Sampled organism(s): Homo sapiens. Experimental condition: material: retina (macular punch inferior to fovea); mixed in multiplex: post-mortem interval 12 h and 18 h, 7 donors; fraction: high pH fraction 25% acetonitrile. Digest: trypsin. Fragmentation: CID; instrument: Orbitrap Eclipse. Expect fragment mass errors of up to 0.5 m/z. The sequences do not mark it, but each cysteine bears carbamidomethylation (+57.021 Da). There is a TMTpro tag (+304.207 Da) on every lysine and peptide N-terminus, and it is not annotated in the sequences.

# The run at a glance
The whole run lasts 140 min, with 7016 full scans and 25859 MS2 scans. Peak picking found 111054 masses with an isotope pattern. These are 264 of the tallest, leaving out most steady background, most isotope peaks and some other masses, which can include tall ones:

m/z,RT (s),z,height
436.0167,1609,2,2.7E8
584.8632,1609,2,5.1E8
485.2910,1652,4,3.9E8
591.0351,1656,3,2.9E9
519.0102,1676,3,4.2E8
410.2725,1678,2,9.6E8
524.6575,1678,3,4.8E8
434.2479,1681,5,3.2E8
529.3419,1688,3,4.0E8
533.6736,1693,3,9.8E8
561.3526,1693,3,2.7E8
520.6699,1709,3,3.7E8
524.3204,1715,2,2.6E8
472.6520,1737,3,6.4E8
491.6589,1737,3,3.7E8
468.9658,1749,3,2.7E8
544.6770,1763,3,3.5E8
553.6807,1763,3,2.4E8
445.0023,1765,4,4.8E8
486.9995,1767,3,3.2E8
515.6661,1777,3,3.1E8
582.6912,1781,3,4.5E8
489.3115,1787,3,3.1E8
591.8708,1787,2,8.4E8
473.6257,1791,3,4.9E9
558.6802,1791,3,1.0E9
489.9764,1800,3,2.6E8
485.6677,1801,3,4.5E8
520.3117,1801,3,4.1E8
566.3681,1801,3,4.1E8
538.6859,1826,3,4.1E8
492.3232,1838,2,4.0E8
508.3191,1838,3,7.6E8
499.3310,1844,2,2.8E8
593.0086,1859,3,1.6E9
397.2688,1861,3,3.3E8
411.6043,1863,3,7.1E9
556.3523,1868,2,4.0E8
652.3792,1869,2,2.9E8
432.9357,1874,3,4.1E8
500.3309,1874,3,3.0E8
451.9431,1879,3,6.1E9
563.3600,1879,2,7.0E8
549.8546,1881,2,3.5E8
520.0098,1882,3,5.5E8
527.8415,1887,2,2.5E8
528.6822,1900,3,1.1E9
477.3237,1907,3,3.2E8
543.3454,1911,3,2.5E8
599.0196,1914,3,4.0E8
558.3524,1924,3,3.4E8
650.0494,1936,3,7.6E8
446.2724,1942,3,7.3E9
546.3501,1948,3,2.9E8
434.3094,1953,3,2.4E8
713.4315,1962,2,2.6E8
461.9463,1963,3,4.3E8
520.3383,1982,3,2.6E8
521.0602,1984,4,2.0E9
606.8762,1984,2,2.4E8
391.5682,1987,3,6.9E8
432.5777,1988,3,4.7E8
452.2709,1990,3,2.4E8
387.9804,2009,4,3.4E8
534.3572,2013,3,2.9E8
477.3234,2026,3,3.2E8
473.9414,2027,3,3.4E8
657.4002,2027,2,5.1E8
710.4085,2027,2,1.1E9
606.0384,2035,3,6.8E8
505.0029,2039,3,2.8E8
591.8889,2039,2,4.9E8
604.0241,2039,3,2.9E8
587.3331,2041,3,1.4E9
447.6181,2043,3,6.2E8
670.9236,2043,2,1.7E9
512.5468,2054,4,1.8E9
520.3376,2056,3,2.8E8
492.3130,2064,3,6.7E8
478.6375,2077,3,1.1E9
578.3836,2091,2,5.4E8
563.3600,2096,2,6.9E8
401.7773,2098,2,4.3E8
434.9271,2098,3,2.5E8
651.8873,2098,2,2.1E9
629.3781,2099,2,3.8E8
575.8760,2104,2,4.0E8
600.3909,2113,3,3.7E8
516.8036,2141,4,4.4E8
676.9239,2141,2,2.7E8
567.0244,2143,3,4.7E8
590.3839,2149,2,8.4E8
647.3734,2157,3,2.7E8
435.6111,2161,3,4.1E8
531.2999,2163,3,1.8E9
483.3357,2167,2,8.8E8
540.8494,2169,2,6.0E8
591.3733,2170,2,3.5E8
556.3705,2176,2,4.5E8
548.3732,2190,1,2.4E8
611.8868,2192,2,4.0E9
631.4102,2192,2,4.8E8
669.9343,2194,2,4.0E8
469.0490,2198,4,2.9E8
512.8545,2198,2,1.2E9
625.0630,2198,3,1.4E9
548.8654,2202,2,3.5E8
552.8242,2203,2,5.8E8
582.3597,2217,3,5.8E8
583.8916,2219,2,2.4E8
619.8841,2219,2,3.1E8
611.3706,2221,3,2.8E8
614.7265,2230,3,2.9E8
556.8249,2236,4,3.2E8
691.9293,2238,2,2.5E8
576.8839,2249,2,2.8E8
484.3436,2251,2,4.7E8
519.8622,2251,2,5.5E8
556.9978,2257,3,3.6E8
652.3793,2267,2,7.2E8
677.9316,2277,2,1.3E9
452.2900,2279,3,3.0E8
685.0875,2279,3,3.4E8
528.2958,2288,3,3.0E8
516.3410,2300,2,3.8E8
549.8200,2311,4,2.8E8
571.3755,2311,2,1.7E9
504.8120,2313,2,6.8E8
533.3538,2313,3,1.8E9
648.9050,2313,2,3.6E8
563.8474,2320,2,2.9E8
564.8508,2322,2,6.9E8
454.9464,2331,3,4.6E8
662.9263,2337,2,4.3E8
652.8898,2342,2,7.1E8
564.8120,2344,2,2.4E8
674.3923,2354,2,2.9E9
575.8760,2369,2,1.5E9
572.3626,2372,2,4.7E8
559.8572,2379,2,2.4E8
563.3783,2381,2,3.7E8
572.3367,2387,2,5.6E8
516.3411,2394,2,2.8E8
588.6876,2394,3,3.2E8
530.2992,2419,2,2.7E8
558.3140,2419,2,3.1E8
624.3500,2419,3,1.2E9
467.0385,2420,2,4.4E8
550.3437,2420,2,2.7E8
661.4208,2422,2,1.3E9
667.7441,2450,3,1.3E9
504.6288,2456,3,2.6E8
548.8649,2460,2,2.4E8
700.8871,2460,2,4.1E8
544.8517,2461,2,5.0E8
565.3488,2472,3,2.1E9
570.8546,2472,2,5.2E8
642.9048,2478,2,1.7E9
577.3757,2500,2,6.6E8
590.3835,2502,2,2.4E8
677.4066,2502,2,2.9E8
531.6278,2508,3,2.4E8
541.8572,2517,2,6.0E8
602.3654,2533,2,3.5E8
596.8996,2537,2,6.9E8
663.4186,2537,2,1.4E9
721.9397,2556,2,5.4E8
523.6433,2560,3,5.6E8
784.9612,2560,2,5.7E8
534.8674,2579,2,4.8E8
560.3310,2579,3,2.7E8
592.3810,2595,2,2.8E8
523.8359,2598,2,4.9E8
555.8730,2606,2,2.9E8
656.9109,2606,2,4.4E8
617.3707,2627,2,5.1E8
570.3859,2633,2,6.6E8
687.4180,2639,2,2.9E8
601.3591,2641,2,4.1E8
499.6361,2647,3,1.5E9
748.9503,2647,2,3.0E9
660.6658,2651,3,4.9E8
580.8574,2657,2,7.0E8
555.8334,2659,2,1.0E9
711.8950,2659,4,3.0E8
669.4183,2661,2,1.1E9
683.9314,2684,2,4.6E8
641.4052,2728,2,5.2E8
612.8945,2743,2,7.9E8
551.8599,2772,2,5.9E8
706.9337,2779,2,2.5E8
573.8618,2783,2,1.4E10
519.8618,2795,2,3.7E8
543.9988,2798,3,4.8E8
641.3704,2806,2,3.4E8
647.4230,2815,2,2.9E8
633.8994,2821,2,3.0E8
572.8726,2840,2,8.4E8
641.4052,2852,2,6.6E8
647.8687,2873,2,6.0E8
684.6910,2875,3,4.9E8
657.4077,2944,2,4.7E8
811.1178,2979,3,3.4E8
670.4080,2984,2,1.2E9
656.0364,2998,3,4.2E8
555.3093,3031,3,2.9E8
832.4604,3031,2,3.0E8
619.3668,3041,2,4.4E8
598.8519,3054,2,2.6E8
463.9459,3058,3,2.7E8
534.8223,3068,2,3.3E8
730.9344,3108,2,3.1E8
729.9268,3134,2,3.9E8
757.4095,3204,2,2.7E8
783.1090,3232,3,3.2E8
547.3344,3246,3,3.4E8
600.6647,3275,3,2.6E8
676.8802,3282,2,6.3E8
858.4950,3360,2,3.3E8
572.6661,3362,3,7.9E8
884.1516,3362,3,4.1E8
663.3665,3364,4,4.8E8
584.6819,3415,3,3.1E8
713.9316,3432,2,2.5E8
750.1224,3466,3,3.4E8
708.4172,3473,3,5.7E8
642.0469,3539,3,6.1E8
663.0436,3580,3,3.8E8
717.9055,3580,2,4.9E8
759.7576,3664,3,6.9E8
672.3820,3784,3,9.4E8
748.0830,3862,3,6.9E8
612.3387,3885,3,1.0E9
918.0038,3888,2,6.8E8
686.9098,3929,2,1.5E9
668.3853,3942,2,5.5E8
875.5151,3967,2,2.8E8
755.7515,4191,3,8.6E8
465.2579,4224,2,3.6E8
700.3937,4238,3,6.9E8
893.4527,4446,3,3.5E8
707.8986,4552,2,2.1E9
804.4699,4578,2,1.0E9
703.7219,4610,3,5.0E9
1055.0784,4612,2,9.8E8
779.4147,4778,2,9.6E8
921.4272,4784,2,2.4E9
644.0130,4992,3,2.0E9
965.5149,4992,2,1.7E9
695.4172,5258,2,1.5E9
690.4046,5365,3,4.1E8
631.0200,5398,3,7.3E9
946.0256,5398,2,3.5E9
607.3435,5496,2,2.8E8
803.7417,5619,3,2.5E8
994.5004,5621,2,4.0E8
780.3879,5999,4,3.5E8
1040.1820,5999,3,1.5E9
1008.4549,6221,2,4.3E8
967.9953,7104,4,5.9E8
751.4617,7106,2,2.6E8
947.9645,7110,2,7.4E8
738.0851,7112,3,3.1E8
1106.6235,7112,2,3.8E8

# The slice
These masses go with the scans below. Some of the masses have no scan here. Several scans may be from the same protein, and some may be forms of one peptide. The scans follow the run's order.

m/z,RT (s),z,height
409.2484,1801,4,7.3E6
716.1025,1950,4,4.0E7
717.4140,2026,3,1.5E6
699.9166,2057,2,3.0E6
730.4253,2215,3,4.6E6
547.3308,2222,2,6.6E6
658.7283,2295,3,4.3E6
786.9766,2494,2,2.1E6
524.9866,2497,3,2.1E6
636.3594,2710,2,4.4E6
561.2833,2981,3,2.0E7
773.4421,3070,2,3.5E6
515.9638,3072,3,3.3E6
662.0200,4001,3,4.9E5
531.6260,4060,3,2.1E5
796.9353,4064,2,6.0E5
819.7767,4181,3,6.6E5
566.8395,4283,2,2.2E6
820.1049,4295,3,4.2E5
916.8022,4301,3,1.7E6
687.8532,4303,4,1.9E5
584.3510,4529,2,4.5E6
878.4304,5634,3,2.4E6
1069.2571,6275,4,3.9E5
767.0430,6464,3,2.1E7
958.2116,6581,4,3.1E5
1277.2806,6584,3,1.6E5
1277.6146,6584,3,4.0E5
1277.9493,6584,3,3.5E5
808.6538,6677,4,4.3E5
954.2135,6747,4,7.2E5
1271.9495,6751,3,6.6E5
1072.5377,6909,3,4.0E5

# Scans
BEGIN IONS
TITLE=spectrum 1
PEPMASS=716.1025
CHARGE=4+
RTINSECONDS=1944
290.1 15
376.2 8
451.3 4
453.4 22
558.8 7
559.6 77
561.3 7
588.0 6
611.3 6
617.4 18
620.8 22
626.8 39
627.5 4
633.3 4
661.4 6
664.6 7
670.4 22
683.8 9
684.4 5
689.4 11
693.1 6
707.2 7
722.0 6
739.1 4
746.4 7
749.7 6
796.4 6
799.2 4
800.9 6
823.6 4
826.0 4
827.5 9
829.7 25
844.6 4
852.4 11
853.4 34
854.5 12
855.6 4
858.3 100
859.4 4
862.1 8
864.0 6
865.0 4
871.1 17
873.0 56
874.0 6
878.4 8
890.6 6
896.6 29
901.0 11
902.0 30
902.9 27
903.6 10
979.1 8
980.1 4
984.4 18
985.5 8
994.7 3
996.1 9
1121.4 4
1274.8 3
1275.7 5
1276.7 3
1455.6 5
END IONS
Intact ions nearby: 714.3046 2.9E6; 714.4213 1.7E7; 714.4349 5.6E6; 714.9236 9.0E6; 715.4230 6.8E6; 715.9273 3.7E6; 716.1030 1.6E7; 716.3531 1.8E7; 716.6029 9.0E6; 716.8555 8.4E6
Assignment: APKPDGPGGGPGGSHMGGNYGDDR 99%
Fragment assignments:
290.1: y2
376.2: b1
453.4: b3 2+
559.6: b5 2+
561.3: y10 2+
588.0: b6 2+
620.8: y20 3+ or b15-H2O 3+
626.8: b15 3+
633.3: y12 2+
670.4: b16 3+
689.4: b17 3+
722.0: b10 2+
796.4: y7
799.2: b12 2+
827.5: b13 2+
829.7: y23 3+
844.6: y18 2+
853.4: y8
854.5: y8 isotope
858.3: b22 3+
862.1: b14-H2O 2+
864.0: y19-H2O 2+
871.1: b14 2+
873.0: y19 2+
896.6: b23 3+
979.1: y21 2+
984.4: y9
985.5: y9 isotope
996.1: b16-H2O 2+
1121.4: y10

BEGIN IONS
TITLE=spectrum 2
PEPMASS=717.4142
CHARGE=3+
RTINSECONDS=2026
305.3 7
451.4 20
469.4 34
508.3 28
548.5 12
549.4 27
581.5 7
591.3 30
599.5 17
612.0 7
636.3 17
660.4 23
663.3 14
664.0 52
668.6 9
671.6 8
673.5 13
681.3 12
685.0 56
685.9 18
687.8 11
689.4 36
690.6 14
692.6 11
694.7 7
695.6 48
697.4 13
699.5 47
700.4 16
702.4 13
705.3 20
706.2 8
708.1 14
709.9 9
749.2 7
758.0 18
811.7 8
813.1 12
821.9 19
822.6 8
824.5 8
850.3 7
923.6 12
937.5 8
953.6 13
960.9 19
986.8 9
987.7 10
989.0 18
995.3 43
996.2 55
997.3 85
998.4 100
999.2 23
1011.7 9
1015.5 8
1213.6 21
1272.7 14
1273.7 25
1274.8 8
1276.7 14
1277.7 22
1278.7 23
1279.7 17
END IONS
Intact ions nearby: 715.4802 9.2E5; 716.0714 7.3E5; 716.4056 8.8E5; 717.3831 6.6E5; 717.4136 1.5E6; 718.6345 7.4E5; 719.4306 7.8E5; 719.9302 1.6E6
Assignment: KAEPYETSQGK 99%
Fragment assignments:
451.4: y1
469.4: b3 2+
508.3: y2
599.5: b5 2+
636.3: y3
664.0: b6 2+
671.6: y9 2+
749.2: b8-H2O 2+
758.0: b8 2+
813.1: b9-H2O 2+
821.9: b9 2+
824.5: y5
850.3: b10 2+
937.5: b3
953.6: y6
1213.6: y8

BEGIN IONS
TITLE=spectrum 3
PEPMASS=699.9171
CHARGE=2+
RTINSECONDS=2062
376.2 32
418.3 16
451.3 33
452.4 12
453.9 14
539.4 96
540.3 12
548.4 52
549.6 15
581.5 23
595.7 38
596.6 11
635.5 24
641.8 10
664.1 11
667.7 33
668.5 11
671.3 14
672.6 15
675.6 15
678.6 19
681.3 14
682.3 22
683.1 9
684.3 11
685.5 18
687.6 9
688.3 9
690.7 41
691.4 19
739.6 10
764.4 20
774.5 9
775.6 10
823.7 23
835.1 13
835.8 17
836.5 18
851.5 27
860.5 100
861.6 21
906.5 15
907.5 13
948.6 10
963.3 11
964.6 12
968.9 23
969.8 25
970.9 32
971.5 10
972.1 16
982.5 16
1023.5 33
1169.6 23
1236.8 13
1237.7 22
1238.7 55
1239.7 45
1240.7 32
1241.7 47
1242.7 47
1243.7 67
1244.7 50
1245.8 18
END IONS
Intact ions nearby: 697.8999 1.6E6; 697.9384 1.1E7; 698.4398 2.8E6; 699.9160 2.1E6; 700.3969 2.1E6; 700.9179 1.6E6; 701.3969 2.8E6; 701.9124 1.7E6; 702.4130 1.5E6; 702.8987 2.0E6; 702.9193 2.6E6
Assignment: AYPQSPK 95%
Fragment assignments:
376.2: b1
451.3: y1
452.4: y1 isotope
539.4: b2
540.3: b2 isotope
548.4: y2
635.5: y3
690.7: parent-H2O 2+
764.4: b4
851.5: b5
860.5: y5
861.6: y5 isotope
948.6: b6
1023.5: y6

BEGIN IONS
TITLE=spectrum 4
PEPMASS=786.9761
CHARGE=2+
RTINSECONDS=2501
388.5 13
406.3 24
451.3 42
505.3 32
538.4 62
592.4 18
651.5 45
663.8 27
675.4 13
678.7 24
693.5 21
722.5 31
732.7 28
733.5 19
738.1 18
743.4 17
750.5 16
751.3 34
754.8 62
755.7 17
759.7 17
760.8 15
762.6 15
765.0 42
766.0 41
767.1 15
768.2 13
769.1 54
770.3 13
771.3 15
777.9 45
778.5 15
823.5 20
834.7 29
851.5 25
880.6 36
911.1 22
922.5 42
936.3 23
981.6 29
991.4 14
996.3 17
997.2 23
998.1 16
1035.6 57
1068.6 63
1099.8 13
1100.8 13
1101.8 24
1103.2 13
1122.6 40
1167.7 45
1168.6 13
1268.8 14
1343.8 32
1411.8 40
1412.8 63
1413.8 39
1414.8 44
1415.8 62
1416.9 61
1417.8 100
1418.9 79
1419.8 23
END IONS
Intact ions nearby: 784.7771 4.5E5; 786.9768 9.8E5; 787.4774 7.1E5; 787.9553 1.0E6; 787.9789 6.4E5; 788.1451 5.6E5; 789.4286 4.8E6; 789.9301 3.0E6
Assignment: TVSTGTALSK 99%
Fragment assignments:
406.3: b1
451.3: y1
505.3: b2
538.4: y2
592.4: b3
651.5: y3
675.4: b4-H2O
693.5: b4
722.5: y4
750.5: b5
777.9: parent-H2O 2+
823.5: y5
851.5: b6
880.6: y6
922.5: b7
981.6: y7
1035.6: b8
1068.6: y8
1122.6: b9
1167.7: y9
1168.6: y9 isotope

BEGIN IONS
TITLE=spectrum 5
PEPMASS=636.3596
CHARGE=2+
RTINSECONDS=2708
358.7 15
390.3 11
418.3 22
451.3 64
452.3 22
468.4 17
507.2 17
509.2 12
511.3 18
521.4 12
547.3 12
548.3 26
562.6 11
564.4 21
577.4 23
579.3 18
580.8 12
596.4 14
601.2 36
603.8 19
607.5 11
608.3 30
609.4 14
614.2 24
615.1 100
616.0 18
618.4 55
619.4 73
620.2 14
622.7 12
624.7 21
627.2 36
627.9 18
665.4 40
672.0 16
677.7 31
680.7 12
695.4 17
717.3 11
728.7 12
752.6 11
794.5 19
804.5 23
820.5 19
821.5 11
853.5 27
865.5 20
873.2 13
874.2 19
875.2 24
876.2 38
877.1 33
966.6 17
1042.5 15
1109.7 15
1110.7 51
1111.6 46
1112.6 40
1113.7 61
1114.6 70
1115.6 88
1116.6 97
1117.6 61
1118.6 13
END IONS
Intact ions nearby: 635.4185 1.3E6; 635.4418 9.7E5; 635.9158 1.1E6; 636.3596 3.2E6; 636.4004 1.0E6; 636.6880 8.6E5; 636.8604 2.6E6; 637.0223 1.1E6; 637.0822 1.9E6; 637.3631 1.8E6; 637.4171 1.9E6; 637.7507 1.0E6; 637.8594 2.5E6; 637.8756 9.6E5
Assignment: YQVVATMR 90%
Fragment assignments:
390.3: y3-NH3
468.4: b1
577.4: y5
579.3: b2-NH3
596.4: b2
627.2: parent-H2O 2+
695.4: b3
794.5: b4
804.5: y7
865.5: b5
966.6: b6

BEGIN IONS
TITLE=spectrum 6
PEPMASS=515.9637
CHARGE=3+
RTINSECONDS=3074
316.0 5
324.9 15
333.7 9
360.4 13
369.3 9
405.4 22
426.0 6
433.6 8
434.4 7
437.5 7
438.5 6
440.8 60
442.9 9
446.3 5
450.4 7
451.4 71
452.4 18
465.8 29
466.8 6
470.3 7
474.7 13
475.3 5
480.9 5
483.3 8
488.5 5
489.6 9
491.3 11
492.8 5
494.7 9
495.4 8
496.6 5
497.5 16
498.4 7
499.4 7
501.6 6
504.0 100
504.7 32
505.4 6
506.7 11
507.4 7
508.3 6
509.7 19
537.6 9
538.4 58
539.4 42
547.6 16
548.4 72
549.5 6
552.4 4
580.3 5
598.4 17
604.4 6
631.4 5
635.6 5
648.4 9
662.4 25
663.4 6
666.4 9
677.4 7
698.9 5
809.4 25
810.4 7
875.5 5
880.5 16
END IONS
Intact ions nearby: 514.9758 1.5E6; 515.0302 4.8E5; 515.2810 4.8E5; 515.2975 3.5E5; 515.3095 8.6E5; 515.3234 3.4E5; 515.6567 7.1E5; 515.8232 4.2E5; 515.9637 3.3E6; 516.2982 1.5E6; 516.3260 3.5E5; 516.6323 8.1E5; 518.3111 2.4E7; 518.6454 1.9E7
Assignment: DEIFAQSK 90%
Fragment assignments:
333.7: y3 2+
360.4: y4-H2O 2+
369.3: y4 2+
405.4: b4 2+
440.8: b5 2+
442.9: y5 2+
451.4: y1
452.4: y1 isotope
504.7: b6 2+
538.4: y2
548.4: b7 2+
648.4: y3-H2O
662.4: b3
663.4: b3 isotope
666.4: y3
809.4: b4
810.4: b4 isotope
880.5: b5

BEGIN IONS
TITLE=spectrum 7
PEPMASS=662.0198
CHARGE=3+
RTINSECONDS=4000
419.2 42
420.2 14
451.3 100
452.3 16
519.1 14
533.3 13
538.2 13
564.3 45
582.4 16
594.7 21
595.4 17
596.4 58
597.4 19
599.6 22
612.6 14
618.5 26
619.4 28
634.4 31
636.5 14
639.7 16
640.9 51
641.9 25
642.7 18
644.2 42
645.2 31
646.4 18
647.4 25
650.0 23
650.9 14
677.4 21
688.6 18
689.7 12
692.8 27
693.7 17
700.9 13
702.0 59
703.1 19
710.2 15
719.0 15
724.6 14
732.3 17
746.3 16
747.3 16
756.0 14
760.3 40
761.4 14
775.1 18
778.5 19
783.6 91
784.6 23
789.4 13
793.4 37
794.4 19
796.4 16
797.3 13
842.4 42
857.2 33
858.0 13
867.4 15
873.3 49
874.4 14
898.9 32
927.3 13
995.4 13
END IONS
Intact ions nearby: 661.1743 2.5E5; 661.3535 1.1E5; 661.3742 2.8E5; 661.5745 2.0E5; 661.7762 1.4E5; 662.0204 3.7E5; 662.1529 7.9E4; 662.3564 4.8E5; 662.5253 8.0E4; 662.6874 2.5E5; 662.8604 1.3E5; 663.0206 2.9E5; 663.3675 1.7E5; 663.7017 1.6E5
Assignment: NSLSSPVQADVYFPR 99%
Fragment assignments:
419.2: y3 or b1
564.3: y4-H2O
582.4: y4
596.4: y10 2+
619.4: b3
639.7: y11 2+
702.0: b11 2+
783.6: y14 2+ or b12 2+
793.4: b5
794.4: b5 isotope
796.4: y6
857.2: b13 2+
867.4: y7
995.4: y8

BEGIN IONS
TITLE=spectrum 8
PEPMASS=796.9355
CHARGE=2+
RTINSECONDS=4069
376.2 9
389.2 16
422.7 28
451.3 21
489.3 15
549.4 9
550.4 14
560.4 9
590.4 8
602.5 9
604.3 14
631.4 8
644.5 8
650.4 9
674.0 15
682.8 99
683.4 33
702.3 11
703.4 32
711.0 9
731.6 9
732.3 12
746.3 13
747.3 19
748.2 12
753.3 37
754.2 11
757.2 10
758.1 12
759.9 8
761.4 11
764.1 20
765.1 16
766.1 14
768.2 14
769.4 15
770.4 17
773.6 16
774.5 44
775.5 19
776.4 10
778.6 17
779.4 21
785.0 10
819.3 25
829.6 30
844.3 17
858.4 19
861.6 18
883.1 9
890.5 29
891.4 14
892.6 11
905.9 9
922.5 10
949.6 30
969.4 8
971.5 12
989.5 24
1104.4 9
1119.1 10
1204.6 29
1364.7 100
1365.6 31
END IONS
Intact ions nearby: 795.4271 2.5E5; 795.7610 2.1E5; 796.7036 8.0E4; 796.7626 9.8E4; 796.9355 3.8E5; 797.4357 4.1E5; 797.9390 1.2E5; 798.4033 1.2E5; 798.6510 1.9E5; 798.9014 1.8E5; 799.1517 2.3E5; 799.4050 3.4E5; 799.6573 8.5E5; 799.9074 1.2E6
Assignment: AITIASQTNCPL 99%
Fragment assignments:
376.2: b1
389.2: y3
489.3: b2
590.4: b3
604.3: y5
703.4: b4
732.3: y6
774.5: b5
775.5: b5 isotope
819.3: y7
861.6: b6
890.5: y8
891.4: y8 isotope
971.5: b7-H2O
989.5: b7
1104.4: y10
1204.6: b9
1364.7: b10
1365.6: b10 isotope

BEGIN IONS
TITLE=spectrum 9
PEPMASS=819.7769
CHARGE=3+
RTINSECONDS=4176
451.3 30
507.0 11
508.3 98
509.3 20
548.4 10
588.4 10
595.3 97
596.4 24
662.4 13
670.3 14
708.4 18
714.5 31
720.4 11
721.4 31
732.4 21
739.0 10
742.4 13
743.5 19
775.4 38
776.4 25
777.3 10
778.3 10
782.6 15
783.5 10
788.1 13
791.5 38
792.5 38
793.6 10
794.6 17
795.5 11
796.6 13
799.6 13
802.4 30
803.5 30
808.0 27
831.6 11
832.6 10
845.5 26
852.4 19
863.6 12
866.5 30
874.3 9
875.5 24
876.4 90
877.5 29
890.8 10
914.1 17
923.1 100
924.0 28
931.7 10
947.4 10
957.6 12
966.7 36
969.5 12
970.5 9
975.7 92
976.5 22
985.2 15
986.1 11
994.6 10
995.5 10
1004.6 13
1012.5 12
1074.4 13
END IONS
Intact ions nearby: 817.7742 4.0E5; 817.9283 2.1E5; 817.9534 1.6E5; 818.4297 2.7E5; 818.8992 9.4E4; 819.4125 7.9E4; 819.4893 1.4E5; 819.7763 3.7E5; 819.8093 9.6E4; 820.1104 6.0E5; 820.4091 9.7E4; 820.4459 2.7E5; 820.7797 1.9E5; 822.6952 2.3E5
Assignment: DLELTPNSGTLCGSLSGK 99%
Fragment assignments:
451.3: y1
508.3: y2
509.3: y2 isotope
595.3: y3
596.4: y3 isotope
662.4: b3
708.4: y4
714.5: b11-H2O 2+
775.4: b4
791.5: y13 2+
795.5: y5
852.4: y6
866.5: b14-H2O 2+
875.5: b14 2+
876.4: b5
877.5: b5 isotope
923.1: b15-H2O 2+
966.7: b16-H2O 2+
975.7: b16 2+
1012.5: y7

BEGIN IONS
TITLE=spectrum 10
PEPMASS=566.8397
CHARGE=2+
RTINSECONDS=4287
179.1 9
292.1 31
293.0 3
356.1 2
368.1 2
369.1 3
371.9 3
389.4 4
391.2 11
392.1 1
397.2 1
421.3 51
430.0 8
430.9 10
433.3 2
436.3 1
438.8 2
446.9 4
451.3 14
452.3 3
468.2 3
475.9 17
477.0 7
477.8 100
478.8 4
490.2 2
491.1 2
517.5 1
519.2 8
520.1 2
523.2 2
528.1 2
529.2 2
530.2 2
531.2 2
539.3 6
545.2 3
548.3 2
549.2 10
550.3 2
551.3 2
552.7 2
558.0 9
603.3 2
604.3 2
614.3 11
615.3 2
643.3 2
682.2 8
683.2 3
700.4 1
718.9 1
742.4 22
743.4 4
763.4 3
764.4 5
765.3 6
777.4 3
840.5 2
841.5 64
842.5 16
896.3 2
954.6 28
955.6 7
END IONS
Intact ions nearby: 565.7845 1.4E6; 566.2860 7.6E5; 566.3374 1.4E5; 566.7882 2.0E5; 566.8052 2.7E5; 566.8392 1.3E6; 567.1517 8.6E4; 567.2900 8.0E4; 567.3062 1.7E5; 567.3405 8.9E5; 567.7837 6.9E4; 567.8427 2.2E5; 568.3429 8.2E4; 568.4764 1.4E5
Assignment: GAPLVVIC 99%
Fragment assignments:
179.1: y1
292.1: y2
391.2: y3
392.1: y3 isotope
433.3: b2
490.2: y4
558.0: parent-H2O 2+
643.3: b4
742.4: b5
743.4: b5 isotope
841.5: b6
842.5: b6 isotope
954.6: b7
955.6: b7 isotope

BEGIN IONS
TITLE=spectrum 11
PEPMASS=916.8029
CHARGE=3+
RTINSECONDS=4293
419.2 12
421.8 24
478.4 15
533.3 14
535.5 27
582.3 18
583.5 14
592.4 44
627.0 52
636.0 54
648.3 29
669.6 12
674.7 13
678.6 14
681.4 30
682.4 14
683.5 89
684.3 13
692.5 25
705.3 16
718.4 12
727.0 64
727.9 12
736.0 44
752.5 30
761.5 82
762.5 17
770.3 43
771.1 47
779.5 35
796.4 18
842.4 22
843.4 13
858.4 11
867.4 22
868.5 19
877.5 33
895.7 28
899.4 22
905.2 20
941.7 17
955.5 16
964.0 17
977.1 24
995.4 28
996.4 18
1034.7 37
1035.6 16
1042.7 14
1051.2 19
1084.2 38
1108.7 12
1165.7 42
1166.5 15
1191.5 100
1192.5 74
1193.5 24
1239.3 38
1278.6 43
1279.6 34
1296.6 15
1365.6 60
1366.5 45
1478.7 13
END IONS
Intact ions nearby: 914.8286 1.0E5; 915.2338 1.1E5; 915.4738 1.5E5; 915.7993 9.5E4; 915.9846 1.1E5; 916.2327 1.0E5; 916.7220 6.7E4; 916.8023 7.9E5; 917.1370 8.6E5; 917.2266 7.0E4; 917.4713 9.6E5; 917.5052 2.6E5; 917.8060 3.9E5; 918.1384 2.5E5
Against scan 7, the neutral mass is about 764.35 Da heavier. Shared peaks include scan 7's y4, y6, y7 and y8. Shifted by that mass, divided by the ion's charge: scan 7's b11 2+ to 1084.2 (b18 2+ here), b13 2+ to 1239.3 (b20 2+ here).
Assignment: LDDGHLNNSLSSPVQADVYFPR 99%
Fragment assignments:
419.2: y3
421.8: b5 2+
478.4: b6 2+
533.3: b2
535.5: b7 2+
582.3: y4
592.4: b8 2+
636.0: b9 2+
648.3: b3
681.4: y5
682.4: y5 isotope
683.5: y12 2+
692.5: b10 2+
705.3: b4
736.0: b11 2+
770.3: b12-H2O 2+
779.5: b12 2+
796.4: y6
842.4: b5
843.4: b5 isotope
867.4: y7
877.5: b14 2+
941.7: b15 2+
955.5: b6
977.1: b16 2+
995.4: y8
996.4: y8 isotope
1034.7: b17 2+
1051.2: y19 2+
1084.2: b18 2+
1108.7: y20 2+
1165.7: b19 2+
1191.5: y10
1192.5: y10 isotope
1239.3: b20 2+
1278.6: y11
1279.6: y11 isotope
1365.6: y12
1366.5: y12 isotope
1478.7: y13

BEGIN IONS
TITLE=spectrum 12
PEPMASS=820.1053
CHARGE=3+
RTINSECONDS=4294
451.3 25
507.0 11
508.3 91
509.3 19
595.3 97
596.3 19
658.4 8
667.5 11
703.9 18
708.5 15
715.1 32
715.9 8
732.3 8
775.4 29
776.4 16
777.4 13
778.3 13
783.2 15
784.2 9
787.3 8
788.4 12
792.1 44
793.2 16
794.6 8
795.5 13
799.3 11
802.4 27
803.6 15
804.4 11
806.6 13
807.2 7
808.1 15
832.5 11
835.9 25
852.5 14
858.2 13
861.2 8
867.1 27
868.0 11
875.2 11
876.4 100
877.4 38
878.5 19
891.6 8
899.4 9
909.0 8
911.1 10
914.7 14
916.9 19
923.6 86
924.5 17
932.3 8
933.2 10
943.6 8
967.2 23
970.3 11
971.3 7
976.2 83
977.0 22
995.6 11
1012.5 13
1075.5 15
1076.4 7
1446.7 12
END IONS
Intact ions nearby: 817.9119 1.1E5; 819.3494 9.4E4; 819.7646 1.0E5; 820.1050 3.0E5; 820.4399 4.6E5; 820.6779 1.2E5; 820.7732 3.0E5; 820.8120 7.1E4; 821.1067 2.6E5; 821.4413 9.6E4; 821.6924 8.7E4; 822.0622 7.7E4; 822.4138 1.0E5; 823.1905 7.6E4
Against scan 9, this peptide measures about 0.99 Da heavier. Shared peaks include scan 9's b16 2+, y1, y2, y3, y4, y5, y6 and y7.
Assignment: DLELTPN[+0.9840]SGTLCGSLSGK 90%
Fragment assignments:
451.3: y1
508.3: y2
509.3: y2 isotope
595.3: y3
596.3: y3 isotope
658.4: b10-H2O 2+
667.5: b10 2+
708.5: y4
715.1: b11-H2O 2+
775.4: b4
776.4: b4 isotope
792.1: y13 2+
795.5: y5
832.5: b13 2+
852.5: y6
867.1: b14-H2O 2+
876.4: b14 2+ or b5
899.4: y15 2+
923.6: b15-H2O 2+
932.3: b15 2+
976.2: b16 2+
995.6: b17-H2O 2+
1012.5: y7
1446.7: b11

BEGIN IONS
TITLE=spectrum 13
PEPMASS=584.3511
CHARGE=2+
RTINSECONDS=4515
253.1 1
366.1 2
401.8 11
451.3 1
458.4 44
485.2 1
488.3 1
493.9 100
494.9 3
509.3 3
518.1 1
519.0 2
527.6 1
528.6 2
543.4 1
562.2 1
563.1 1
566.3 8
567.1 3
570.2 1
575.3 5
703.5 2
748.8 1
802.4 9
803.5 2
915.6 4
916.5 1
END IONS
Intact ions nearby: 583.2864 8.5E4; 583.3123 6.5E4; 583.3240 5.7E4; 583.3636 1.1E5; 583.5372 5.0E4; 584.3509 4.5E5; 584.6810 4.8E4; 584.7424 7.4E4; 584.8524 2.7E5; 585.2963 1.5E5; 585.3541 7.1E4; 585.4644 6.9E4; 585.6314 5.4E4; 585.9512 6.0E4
Assignment: SPTLVIAY 70%; or none of these 30%
Fragment assignments:
253.1: y2
366.1: y3
575.3: parent-H2O 2+
802.4: b5
803.5: b5 isotope
915.6: b6
916.5: b6 isotope

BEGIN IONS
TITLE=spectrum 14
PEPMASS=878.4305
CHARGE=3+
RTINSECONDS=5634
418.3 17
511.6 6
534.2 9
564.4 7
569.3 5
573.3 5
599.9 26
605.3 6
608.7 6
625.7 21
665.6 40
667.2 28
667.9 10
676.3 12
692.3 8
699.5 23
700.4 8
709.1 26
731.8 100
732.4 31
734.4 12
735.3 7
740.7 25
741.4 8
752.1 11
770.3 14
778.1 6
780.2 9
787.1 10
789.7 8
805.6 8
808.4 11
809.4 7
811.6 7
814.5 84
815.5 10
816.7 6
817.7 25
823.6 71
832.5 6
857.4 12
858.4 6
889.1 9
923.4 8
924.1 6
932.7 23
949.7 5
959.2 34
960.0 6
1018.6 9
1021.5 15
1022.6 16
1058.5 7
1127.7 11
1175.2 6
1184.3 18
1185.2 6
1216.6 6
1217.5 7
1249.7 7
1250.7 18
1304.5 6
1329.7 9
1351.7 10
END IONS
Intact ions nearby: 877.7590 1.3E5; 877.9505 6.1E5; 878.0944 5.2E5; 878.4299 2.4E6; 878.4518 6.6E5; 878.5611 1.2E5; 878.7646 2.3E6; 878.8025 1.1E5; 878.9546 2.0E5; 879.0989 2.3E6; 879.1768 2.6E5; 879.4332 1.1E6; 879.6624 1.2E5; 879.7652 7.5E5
Assignment: LPSNVDQSALSCSLSADGM[+15.9949]LTF 90%
Fragment assignments:
418.3: b1
665.6: b10 2+
699.5: y6 or b4-NH3
709.1: b11 2+
770.3: y7
780.2: b12-H2O 2+
823.6: b13-H2O 2+
832.5: b13 2+
857.4: y8
858.4: y8 isotope
889.1: b14 2+
923.4: b15-H2O 2+
932.7: b15 2+
959.2: b16-H2O 2+
1058.5: b7
1127.7: b19 2+ or b8-H2O
1175.2: b20-H2O 2+
1184.3: b20 2+
1216.6: b9
1217.5: y11
1304.5: y12
1329.7: b10

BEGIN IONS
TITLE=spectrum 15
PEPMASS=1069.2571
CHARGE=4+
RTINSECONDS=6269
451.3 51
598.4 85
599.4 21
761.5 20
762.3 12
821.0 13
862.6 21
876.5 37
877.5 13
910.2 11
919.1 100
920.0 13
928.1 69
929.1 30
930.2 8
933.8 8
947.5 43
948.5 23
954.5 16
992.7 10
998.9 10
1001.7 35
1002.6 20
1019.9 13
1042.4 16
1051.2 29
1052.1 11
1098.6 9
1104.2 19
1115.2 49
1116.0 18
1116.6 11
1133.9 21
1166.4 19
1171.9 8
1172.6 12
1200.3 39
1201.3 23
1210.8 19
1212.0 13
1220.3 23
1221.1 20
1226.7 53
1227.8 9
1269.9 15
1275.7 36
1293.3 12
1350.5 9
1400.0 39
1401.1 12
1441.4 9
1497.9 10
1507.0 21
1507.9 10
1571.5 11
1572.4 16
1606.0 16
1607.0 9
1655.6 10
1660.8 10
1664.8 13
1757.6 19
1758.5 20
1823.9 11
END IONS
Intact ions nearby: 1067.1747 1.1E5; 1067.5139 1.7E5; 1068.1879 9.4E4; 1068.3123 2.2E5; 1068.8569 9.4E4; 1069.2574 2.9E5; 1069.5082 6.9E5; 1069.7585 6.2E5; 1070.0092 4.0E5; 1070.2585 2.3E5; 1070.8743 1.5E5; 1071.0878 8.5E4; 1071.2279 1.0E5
Assignment: HDSEQDNS[+79.9663]DNNTIFVQGLGENVTIESVADYFK 50%; or HDS[+79.9663]EQDNSDNNTIFVQGLGENVTIESVADYFK 25%; or HDSEQDNSDNNT[+79.9663]IFVQGLGENVTIESVADYFK 15%
These differ only in where the modification sits.
Fragment assignments (top candidate):
451.3: y1
598.4: y2
599.4: y2 isotope
761.5: y3
762.3: y3 isotope
821.0: b11 2+
876.5: y4
877.5: y4 isotope
910.2: y13 2+
928.1: b13 2+
947.5: y5
948.5: y5 isotope
1001.7: b14 2+
1051.2: b15 2+
1115.2: b16 2+
1116.6: y7-NH3
1200.3: b18 2+
1210.8: y19 2+
1293.3: b20 2+
1350.5: b22-H3PO4 2+ or b21 2+
1400.0: b22 2+
1507.0: b24 2+
1571.5: b25 2+
1757.6: b29 2+

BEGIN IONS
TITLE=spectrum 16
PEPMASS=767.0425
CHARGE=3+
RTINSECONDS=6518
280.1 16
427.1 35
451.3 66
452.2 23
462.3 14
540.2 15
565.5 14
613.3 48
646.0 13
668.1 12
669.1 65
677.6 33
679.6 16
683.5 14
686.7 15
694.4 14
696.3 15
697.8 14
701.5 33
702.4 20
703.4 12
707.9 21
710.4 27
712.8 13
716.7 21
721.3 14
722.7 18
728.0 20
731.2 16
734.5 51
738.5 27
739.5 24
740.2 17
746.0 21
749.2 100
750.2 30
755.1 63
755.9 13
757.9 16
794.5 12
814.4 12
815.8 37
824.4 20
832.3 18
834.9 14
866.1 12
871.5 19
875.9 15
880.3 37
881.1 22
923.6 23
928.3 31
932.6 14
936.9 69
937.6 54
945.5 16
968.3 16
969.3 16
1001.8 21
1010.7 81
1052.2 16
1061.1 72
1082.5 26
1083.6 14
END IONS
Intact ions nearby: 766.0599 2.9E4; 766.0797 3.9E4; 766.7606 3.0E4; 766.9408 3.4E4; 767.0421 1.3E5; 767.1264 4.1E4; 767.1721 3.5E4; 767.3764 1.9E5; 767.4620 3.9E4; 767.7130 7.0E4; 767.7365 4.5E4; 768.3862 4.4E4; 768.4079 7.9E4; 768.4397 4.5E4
Assignment: DLYQVSNTELYEIFTC 90%
Fragment assignments:
280.1: y2
427.1: y3
540.2: y4
613.3: b8 2+
669.1: y5 or b9-H2O 2+
696.3: b3
734.5: b10 2+
814.4: y6-H2O
815.8: b11 2+
824.4: b4
832.3: y6
880.3: b12 2+
923.6: b5
936.9: b13 2+
945.5: y7
1001.8: b14-H2O 2+
1010.7: b14 2+ or b6
1052.2: b15-H2O 2+
1061.1: b15 2+

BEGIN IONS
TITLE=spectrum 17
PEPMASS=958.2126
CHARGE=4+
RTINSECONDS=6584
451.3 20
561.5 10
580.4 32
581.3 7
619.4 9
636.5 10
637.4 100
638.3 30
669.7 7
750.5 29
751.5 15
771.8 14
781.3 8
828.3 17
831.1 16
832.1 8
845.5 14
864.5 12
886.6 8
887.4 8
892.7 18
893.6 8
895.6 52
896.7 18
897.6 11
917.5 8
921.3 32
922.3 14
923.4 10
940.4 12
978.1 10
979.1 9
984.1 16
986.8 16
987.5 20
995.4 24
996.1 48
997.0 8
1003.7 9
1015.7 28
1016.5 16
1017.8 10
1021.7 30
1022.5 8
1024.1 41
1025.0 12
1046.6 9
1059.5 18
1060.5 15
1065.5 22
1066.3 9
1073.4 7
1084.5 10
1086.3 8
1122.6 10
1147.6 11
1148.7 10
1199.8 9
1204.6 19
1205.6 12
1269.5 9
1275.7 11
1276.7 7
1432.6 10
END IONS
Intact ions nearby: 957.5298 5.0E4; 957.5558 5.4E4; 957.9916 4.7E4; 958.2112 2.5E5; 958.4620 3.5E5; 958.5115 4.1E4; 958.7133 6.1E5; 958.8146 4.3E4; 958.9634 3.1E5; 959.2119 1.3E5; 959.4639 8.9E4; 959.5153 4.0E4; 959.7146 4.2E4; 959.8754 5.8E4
Assignment: AGQSSEEEM[+15.9949]YNNEEAGPAFEEFLSLIGEK 90%
Fragment assignments:
451.3: y1
561.5: b3
580.4: y2
581.3: y2 isotope
619.4: y3-H2O
637.4: y3
638.3: y3 isotope
750.5: y4
751.5: y4 isotope
845.5: y5-H2O
864.5: b6
892.7: y13 2+
895.6: b13 2+
921.3: y14 2+
995.4: b15 2+
1024.1: b16 2+
1046.6: y7-NH3
1122.6: b8
1199.8: y19 2+
1269.5: b9
1432.6: b10

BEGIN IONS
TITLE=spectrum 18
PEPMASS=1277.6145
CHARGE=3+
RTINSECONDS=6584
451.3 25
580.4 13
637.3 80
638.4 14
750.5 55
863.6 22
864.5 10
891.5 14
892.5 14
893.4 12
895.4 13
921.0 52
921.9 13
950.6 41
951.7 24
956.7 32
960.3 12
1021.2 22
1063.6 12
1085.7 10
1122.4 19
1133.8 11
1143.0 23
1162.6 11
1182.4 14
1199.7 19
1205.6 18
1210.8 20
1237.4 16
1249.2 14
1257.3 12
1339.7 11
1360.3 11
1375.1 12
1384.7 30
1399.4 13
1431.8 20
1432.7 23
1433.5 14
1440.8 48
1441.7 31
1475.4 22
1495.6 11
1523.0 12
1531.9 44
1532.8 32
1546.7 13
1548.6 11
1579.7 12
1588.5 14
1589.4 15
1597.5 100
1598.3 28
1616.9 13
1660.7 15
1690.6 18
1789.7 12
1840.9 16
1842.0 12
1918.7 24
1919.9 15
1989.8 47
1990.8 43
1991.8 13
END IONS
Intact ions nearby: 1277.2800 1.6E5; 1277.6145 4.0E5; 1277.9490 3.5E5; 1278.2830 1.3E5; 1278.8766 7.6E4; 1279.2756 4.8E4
Assignment: AGQSSEEEM[+15.9949]YNNEEAGPAFEEFLSLIGEK as its M+1 isotope 98%
Fragment assignments:
451.3: y1
580.4: y2
637.3: y3
638.4: y3 isotope
750.5: y4
863.6: y5
892.5: y13 2+
895.4: b13 2+
921.0: y14 2+
950.6: y6
951.7: y6 isotope
956.7: y15 2+
960.3: b14 2+
1021.2: y16 2+
1063.6: y7
1085.7: y17 2+
1122.4: b8
1143.0: y18 2+
1199.7: y19 2+
1210.8: y8
1339.7: y9
1375.1: b22-H2O 2+
1431.8: b23-H2O 2+
1432.7: b10
1433.5: b10 isotope
1440.8: b23 2+
1531.9: b25-H2O 2+
1546.7: b11
1548.6: y24 2+
1597.5: b26 2+
1616.9: b27-H2O 2+
1660.7: b12
1789.7: b13
1840.9: y14
1842.0: y14 isotope
1918.7: b14
1919.9: b14 isotope
1989.8: b15
1990.8: b15 isotope

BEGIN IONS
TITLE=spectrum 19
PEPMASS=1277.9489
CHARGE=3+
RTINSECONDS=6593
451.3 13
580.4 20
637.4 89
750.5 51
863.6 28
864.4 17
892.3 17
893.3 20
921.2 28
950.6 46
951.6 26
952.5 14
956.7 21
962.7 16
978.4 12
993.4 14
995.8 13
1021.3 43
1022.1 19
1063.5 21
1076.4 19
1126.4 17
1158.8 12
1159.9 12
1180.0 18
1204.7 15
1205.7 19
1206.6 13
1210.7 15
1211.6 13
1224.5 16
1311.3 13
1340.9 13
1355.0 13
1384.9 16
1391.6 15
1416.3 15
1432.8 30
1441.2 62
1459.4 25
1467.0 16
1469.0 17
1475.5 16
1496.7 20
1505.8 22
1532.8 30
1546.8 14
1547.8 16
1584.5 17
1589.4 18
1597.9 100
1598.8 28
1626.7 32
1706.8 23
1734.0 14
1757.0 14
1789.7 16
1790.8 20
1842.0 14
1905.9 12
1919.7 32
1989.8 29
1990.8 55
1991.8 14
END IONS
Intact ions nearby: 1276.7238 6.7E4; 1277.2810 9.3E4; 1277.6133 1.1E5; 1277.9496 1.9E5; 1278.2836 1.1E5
Assignment: AGQSSEEEM[+15.9949]YN[+0.9840]NEEAGPAFEEFLSLIGEK as its M+1 isotope 45%; or AGQSSEEEM[+15.9949]YNN[+0.9840]EEAGPAFEEFLSLIGEK as its M+1 isotope 40%; or AGQSSEEEM[+15.9949]YNNEEAGPAFEEFLSLIGEK as its M+2 isotope 5%
Deamidation and a 13C precursor both add about 1 Da.
Fragment assignments (top candidate):
451.3: y1
580.4: y2
637.4: y3
750.5: y4
863.6: y5
921.2: y14 2+
950.6: y6
951.6: y6 isotope
956.7: y15 2+
993.4: b7
1021.3: y16 2+
1210.7: y8
1211.6: y8 isotope
1311.3: b21 2+
1355.0: y21 2+
1384.9: b22 2+
1441.2: b23 2+
1469.0: y10
1597.9: b26 2+
1626.7: b27 2+
1790.8: b13
1919.7: b14
1990.8: b15
1991.8: b15 isotope

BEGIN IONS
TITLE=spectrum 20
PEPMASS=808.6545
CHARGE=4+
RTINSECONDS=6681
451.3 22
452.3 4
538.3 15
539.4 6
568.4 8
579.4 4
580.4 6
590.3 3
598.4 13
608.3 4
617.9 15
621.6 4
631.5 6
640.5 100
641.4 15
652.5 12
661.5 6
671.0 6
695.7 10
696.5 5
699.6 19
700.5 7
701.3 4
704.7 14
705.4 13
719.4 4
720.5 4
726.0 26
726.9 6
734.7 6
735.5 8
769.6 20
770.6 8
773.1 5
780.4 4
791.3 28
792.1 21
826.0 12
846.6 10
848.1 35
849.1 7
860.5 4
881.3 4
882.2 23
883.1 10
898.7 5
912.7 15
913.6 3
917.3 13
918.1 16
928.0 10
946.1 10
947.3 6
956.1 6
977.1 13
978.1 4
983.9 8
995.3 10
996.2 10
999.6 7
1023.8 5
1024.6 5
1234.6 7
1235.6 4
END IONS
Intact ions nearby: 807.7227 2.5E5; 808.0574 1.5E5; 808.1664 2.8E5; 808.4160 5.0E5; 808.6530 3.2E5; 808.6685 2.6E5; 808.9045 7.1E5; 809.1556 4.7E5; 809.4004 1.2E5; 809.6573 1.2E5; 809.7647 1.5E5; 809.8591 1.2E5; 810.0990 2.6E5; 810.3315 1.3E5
Assignment: AECLEDLVSFIIEEPPQDM[+15.9949]DEK 90%
Fragment assignments:
451.3: y1
452.3: y1 isotope
580.4: y2
617.9: b8 2+
640.5: y8 2+
769.6: y10 2+
791.3: b11 2+
826.0: y11 2+
848.1: b12 2+
912.7: b13 2+
956.1: y13 2+
977.1: b14 2+
999.6: y14 2+
1234.6: b8
1235.6: b8 isotope

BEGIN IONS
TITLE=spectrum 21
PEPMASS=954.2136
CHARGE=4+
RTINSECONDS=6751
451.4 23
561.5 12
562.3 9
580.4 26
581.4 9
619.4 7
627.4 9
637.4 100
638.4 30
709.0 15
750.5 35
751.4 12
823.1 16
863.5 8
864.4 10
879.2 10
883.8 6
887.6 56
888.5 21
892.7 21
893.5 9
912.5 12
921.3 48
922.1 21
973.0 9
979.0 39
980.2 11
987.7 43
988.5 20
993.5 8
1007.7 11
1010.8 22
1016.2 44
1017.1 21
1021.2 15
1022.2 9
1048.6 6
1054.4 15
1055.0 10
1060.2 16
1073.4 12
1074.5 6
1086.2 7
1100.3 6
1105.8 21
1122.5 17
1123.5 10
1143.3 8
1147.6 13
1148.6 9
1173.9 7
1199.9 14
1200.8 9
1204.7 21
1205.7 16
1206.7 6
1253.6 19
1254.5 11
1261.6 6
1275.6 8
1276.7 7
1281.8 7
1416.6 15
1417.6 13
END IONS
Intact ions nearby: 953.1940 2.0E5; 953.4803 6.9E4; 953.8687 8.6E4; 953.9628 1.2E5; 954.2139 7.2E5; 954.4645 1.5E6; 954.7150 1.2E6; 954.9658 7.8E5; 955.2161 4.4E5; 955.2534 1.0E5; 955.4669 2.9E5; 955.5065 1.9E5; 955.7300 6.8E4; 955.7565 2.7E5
Relative to scan 17, this peptide measures about 16.00 Da lighter. Recurring here: that scan's b8, y1, y2, y3, y4, y13 2+, y14 2+ and y19 2+. Moved by the same mass, divided by the ion's charge: that scan's b9 to 1253.6, b10 to 1416.6, b13 2+ to 887.6, b15 2+ to 987.7, b16 2+ to 1016.2.
Assignment: AGQSSEEEMYNNEEAGPAFEEFLSLIGEK 99%
Fragment assignments:
451.4: y1
580.4: y2
581.4: y2 isotope
619.4: y3-H2O
637.4: y3
638.4: y3 isotope
750.5: y4
751.4: y4 isotope
863.5: y5
864.4: b6
887.6: b13 2+
892.7: y13 2+
921.3: y14 2+
987.7: b15 2+
993.5: b7
1016.2: b16 2+
1021.2: y16 2+
1100.3: b18 2+
1122.5: b8
1123.5: b8 isotope
1199.9: y19 2+
1253.6: b9
1254.5: b9 isotope
1416.6: b10
1417.6: b10 isotope

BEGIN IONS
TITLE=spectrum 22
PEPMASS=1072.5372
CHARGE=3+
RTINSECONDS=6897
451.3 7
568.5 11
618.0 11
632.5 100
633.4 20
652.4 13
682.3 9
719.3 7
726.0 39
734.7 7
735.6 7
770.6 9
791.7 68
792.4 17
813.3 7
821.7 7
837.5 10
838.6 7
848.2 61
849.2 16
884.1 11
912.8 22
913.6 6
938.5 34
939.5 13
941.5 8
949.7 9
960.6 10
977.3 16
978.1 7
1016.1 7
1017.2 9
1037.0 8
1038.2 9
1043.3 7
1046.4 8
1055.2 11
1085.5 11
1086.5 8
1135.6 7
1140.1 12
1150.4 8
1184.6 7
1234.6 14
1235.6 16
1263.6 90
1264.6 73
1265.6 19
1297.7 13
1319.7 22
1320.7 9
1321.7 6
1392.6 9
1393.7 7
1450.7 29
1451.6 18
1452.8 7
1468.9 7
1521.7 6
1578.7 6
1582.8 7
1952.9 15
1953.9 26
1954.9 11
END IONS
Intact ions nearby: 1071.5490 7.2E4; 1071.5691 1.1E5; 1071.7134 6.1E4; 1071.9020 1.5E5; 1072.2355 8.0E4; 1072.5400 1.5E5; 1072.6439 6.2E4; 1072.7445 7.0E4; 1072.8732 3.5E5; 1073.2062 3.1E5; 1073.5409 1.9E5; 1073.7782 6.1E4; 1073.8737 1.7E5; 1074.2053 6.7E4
Compared with scan 20, the neutral mass is about 16.00 Da lighter. The peaks in common include scan 20's b8, b8 2+, b11 2+, b12 2+, b13 2+, b14 2+ and y1. Shifted by that mass, divided by the ion's charge: scan 20's y8 2+ to 632.5.
Assignment: AECLEDLVSFIIEEPPQDMDEK 90%
Fragment assignments:
451.3: y1
568.5: b7 2+
618.0: b8 2+
632.5: y8 2+
791.7: b11 2+
848.2: b12 2+
912.8: b13 2+
941.5: y5
977.3: b14 2+
1135.6: b7
1234.6: b8
1263.6: y8
1264.6: y8 isotope
1392.6: y9
1393.7: y9 isotope
1450.7: b10-H2O
1451.6: b10-H2O isotope
1468.9: b10
1521.7: y10
1952.9: b14

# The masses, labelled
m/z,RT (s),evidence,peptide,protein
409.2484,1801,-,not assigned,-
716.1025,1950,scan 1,APKPDGPGGGPGGSHMGGNYGDDR,FUS
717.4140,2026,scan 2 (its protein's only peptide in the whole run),KAEPYETSQGK,TLK2 (rests on one peptide)
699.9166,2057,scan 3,AYPQSPK,MAP7D2
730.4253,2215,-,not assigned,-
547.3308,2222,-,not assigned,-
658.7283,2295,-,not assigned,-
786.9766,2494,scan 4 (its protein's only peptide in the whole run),TVSTGTALSK,OPTN (rests on one peptide)
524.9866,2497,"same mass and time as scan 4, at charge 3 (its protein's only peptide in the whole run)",TVSTGTALSK,OPTN (rests on one peptide)
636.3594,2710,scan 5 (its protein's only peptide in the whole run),YQVVATMR,RDH8 (rests on one peptide)
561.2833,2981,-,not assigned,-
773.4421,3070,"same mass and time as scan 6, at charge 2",DEIFAQSK,MYH10
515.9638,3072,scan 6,DEIFAQSK,MYH10
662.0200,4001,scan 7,NSLSSPVQADVYFPR,LGALSL
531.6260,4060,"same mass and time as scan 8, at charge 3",AITIASQTNCPL,DPYSL3
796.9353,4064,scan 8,AITIASQTNCPL,DPYSL3
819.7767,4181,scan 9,DLELTPNSGTLCGSLSGK,MPP2
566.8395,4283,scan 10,GAPLVVIC,DPYSL3
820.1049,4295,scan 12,DLELTPN[+0.9840]SGTLCGSLSGK,MPP2
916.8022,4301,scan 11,LDDGHLNNSLSSPVQADVYFPR,LGALSL
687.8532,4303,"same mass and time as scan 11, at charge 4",LDDGHLNNSLSSPVQADVYFPR,LGALSL
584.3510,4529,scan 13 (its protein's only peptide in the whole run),SPTLVIAY (uncertain),"DUSP3, if the peptide is right (rests on one peptide)"
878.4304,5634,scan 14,LPSNVDQSALSCSLSADGM[+15.9949]LTF,CRYAA
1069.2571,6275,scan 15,HDSEQDNS[+79.9663]DNNTIFVQGLGENVTIESVADYFK (site uncertain),FUS
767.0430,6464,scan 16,DLYQVSNTELYEIFTC,DPYSL3
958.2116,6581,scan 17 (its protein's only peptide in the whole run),AGQSSEEEM[+15.9949]YNNEEAGPAFEEFLSLIGEK,SIPA1L3 (rests on one peptide)
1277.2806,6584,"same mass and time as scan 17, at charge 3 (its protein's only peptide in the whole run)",AGQSSEEEM[+15.9949]YNNEEAGPAFEEFLSLIGEK,SIPA1L3 (rests on one peptide)
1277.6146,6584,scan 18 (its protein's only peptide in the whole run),AGQSSEEEM[+15.9949]YNNEEAGPAFEEFLSLIGEK as its M+1 isotope,SIPA1L3 (rests on one peptide)
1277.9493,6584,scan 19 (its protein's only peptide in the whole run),AGQSSEEEM[+15.9949]YN[+0.9840]NEEAGPAFEEFLSLIGEK as its M+1 isotope (uncertain),SIPA1L3 (rests on one peptide)
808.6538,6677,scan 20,AECLEDLVSFIIEEPPQDM[+15.9949]DEK,PPP6R3
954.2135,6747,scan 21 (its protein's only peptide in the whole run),AGQSSEEEMYNNEEAGPAFEEFLSLIGEK,SIPA1L3 (rests on one peptide)
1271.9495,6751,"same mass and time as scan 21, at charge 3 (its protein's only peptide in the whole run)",AGQSSEEEMYNNEEAGPAFEEFLSLIGEK,SIPA1L3 (rests on one peptide)
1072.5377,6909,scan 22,AECLEDLVSFIIEEPPQDMDEK,PPP6R3

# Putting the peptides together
- Scans 1 and 15: 2 peptides of RNA-binding protein FUS (FUS, P35637). These scans cover residues 275-306 and 449-472 of its 526 residues.
- Scans 7 and 11: 2 peptides of Galectin-related protein (LGALSL, Q3ZCW2). These scans cover residues 14-35 of its 172 residues.
- Scans 8, 10 and 16: 3 peptides of Dihydropyrimidinase-related protein 3 (DPYSL3, Q14195). These scans cover residues 172-187, 239-250 and 441-448 of its 570 residues.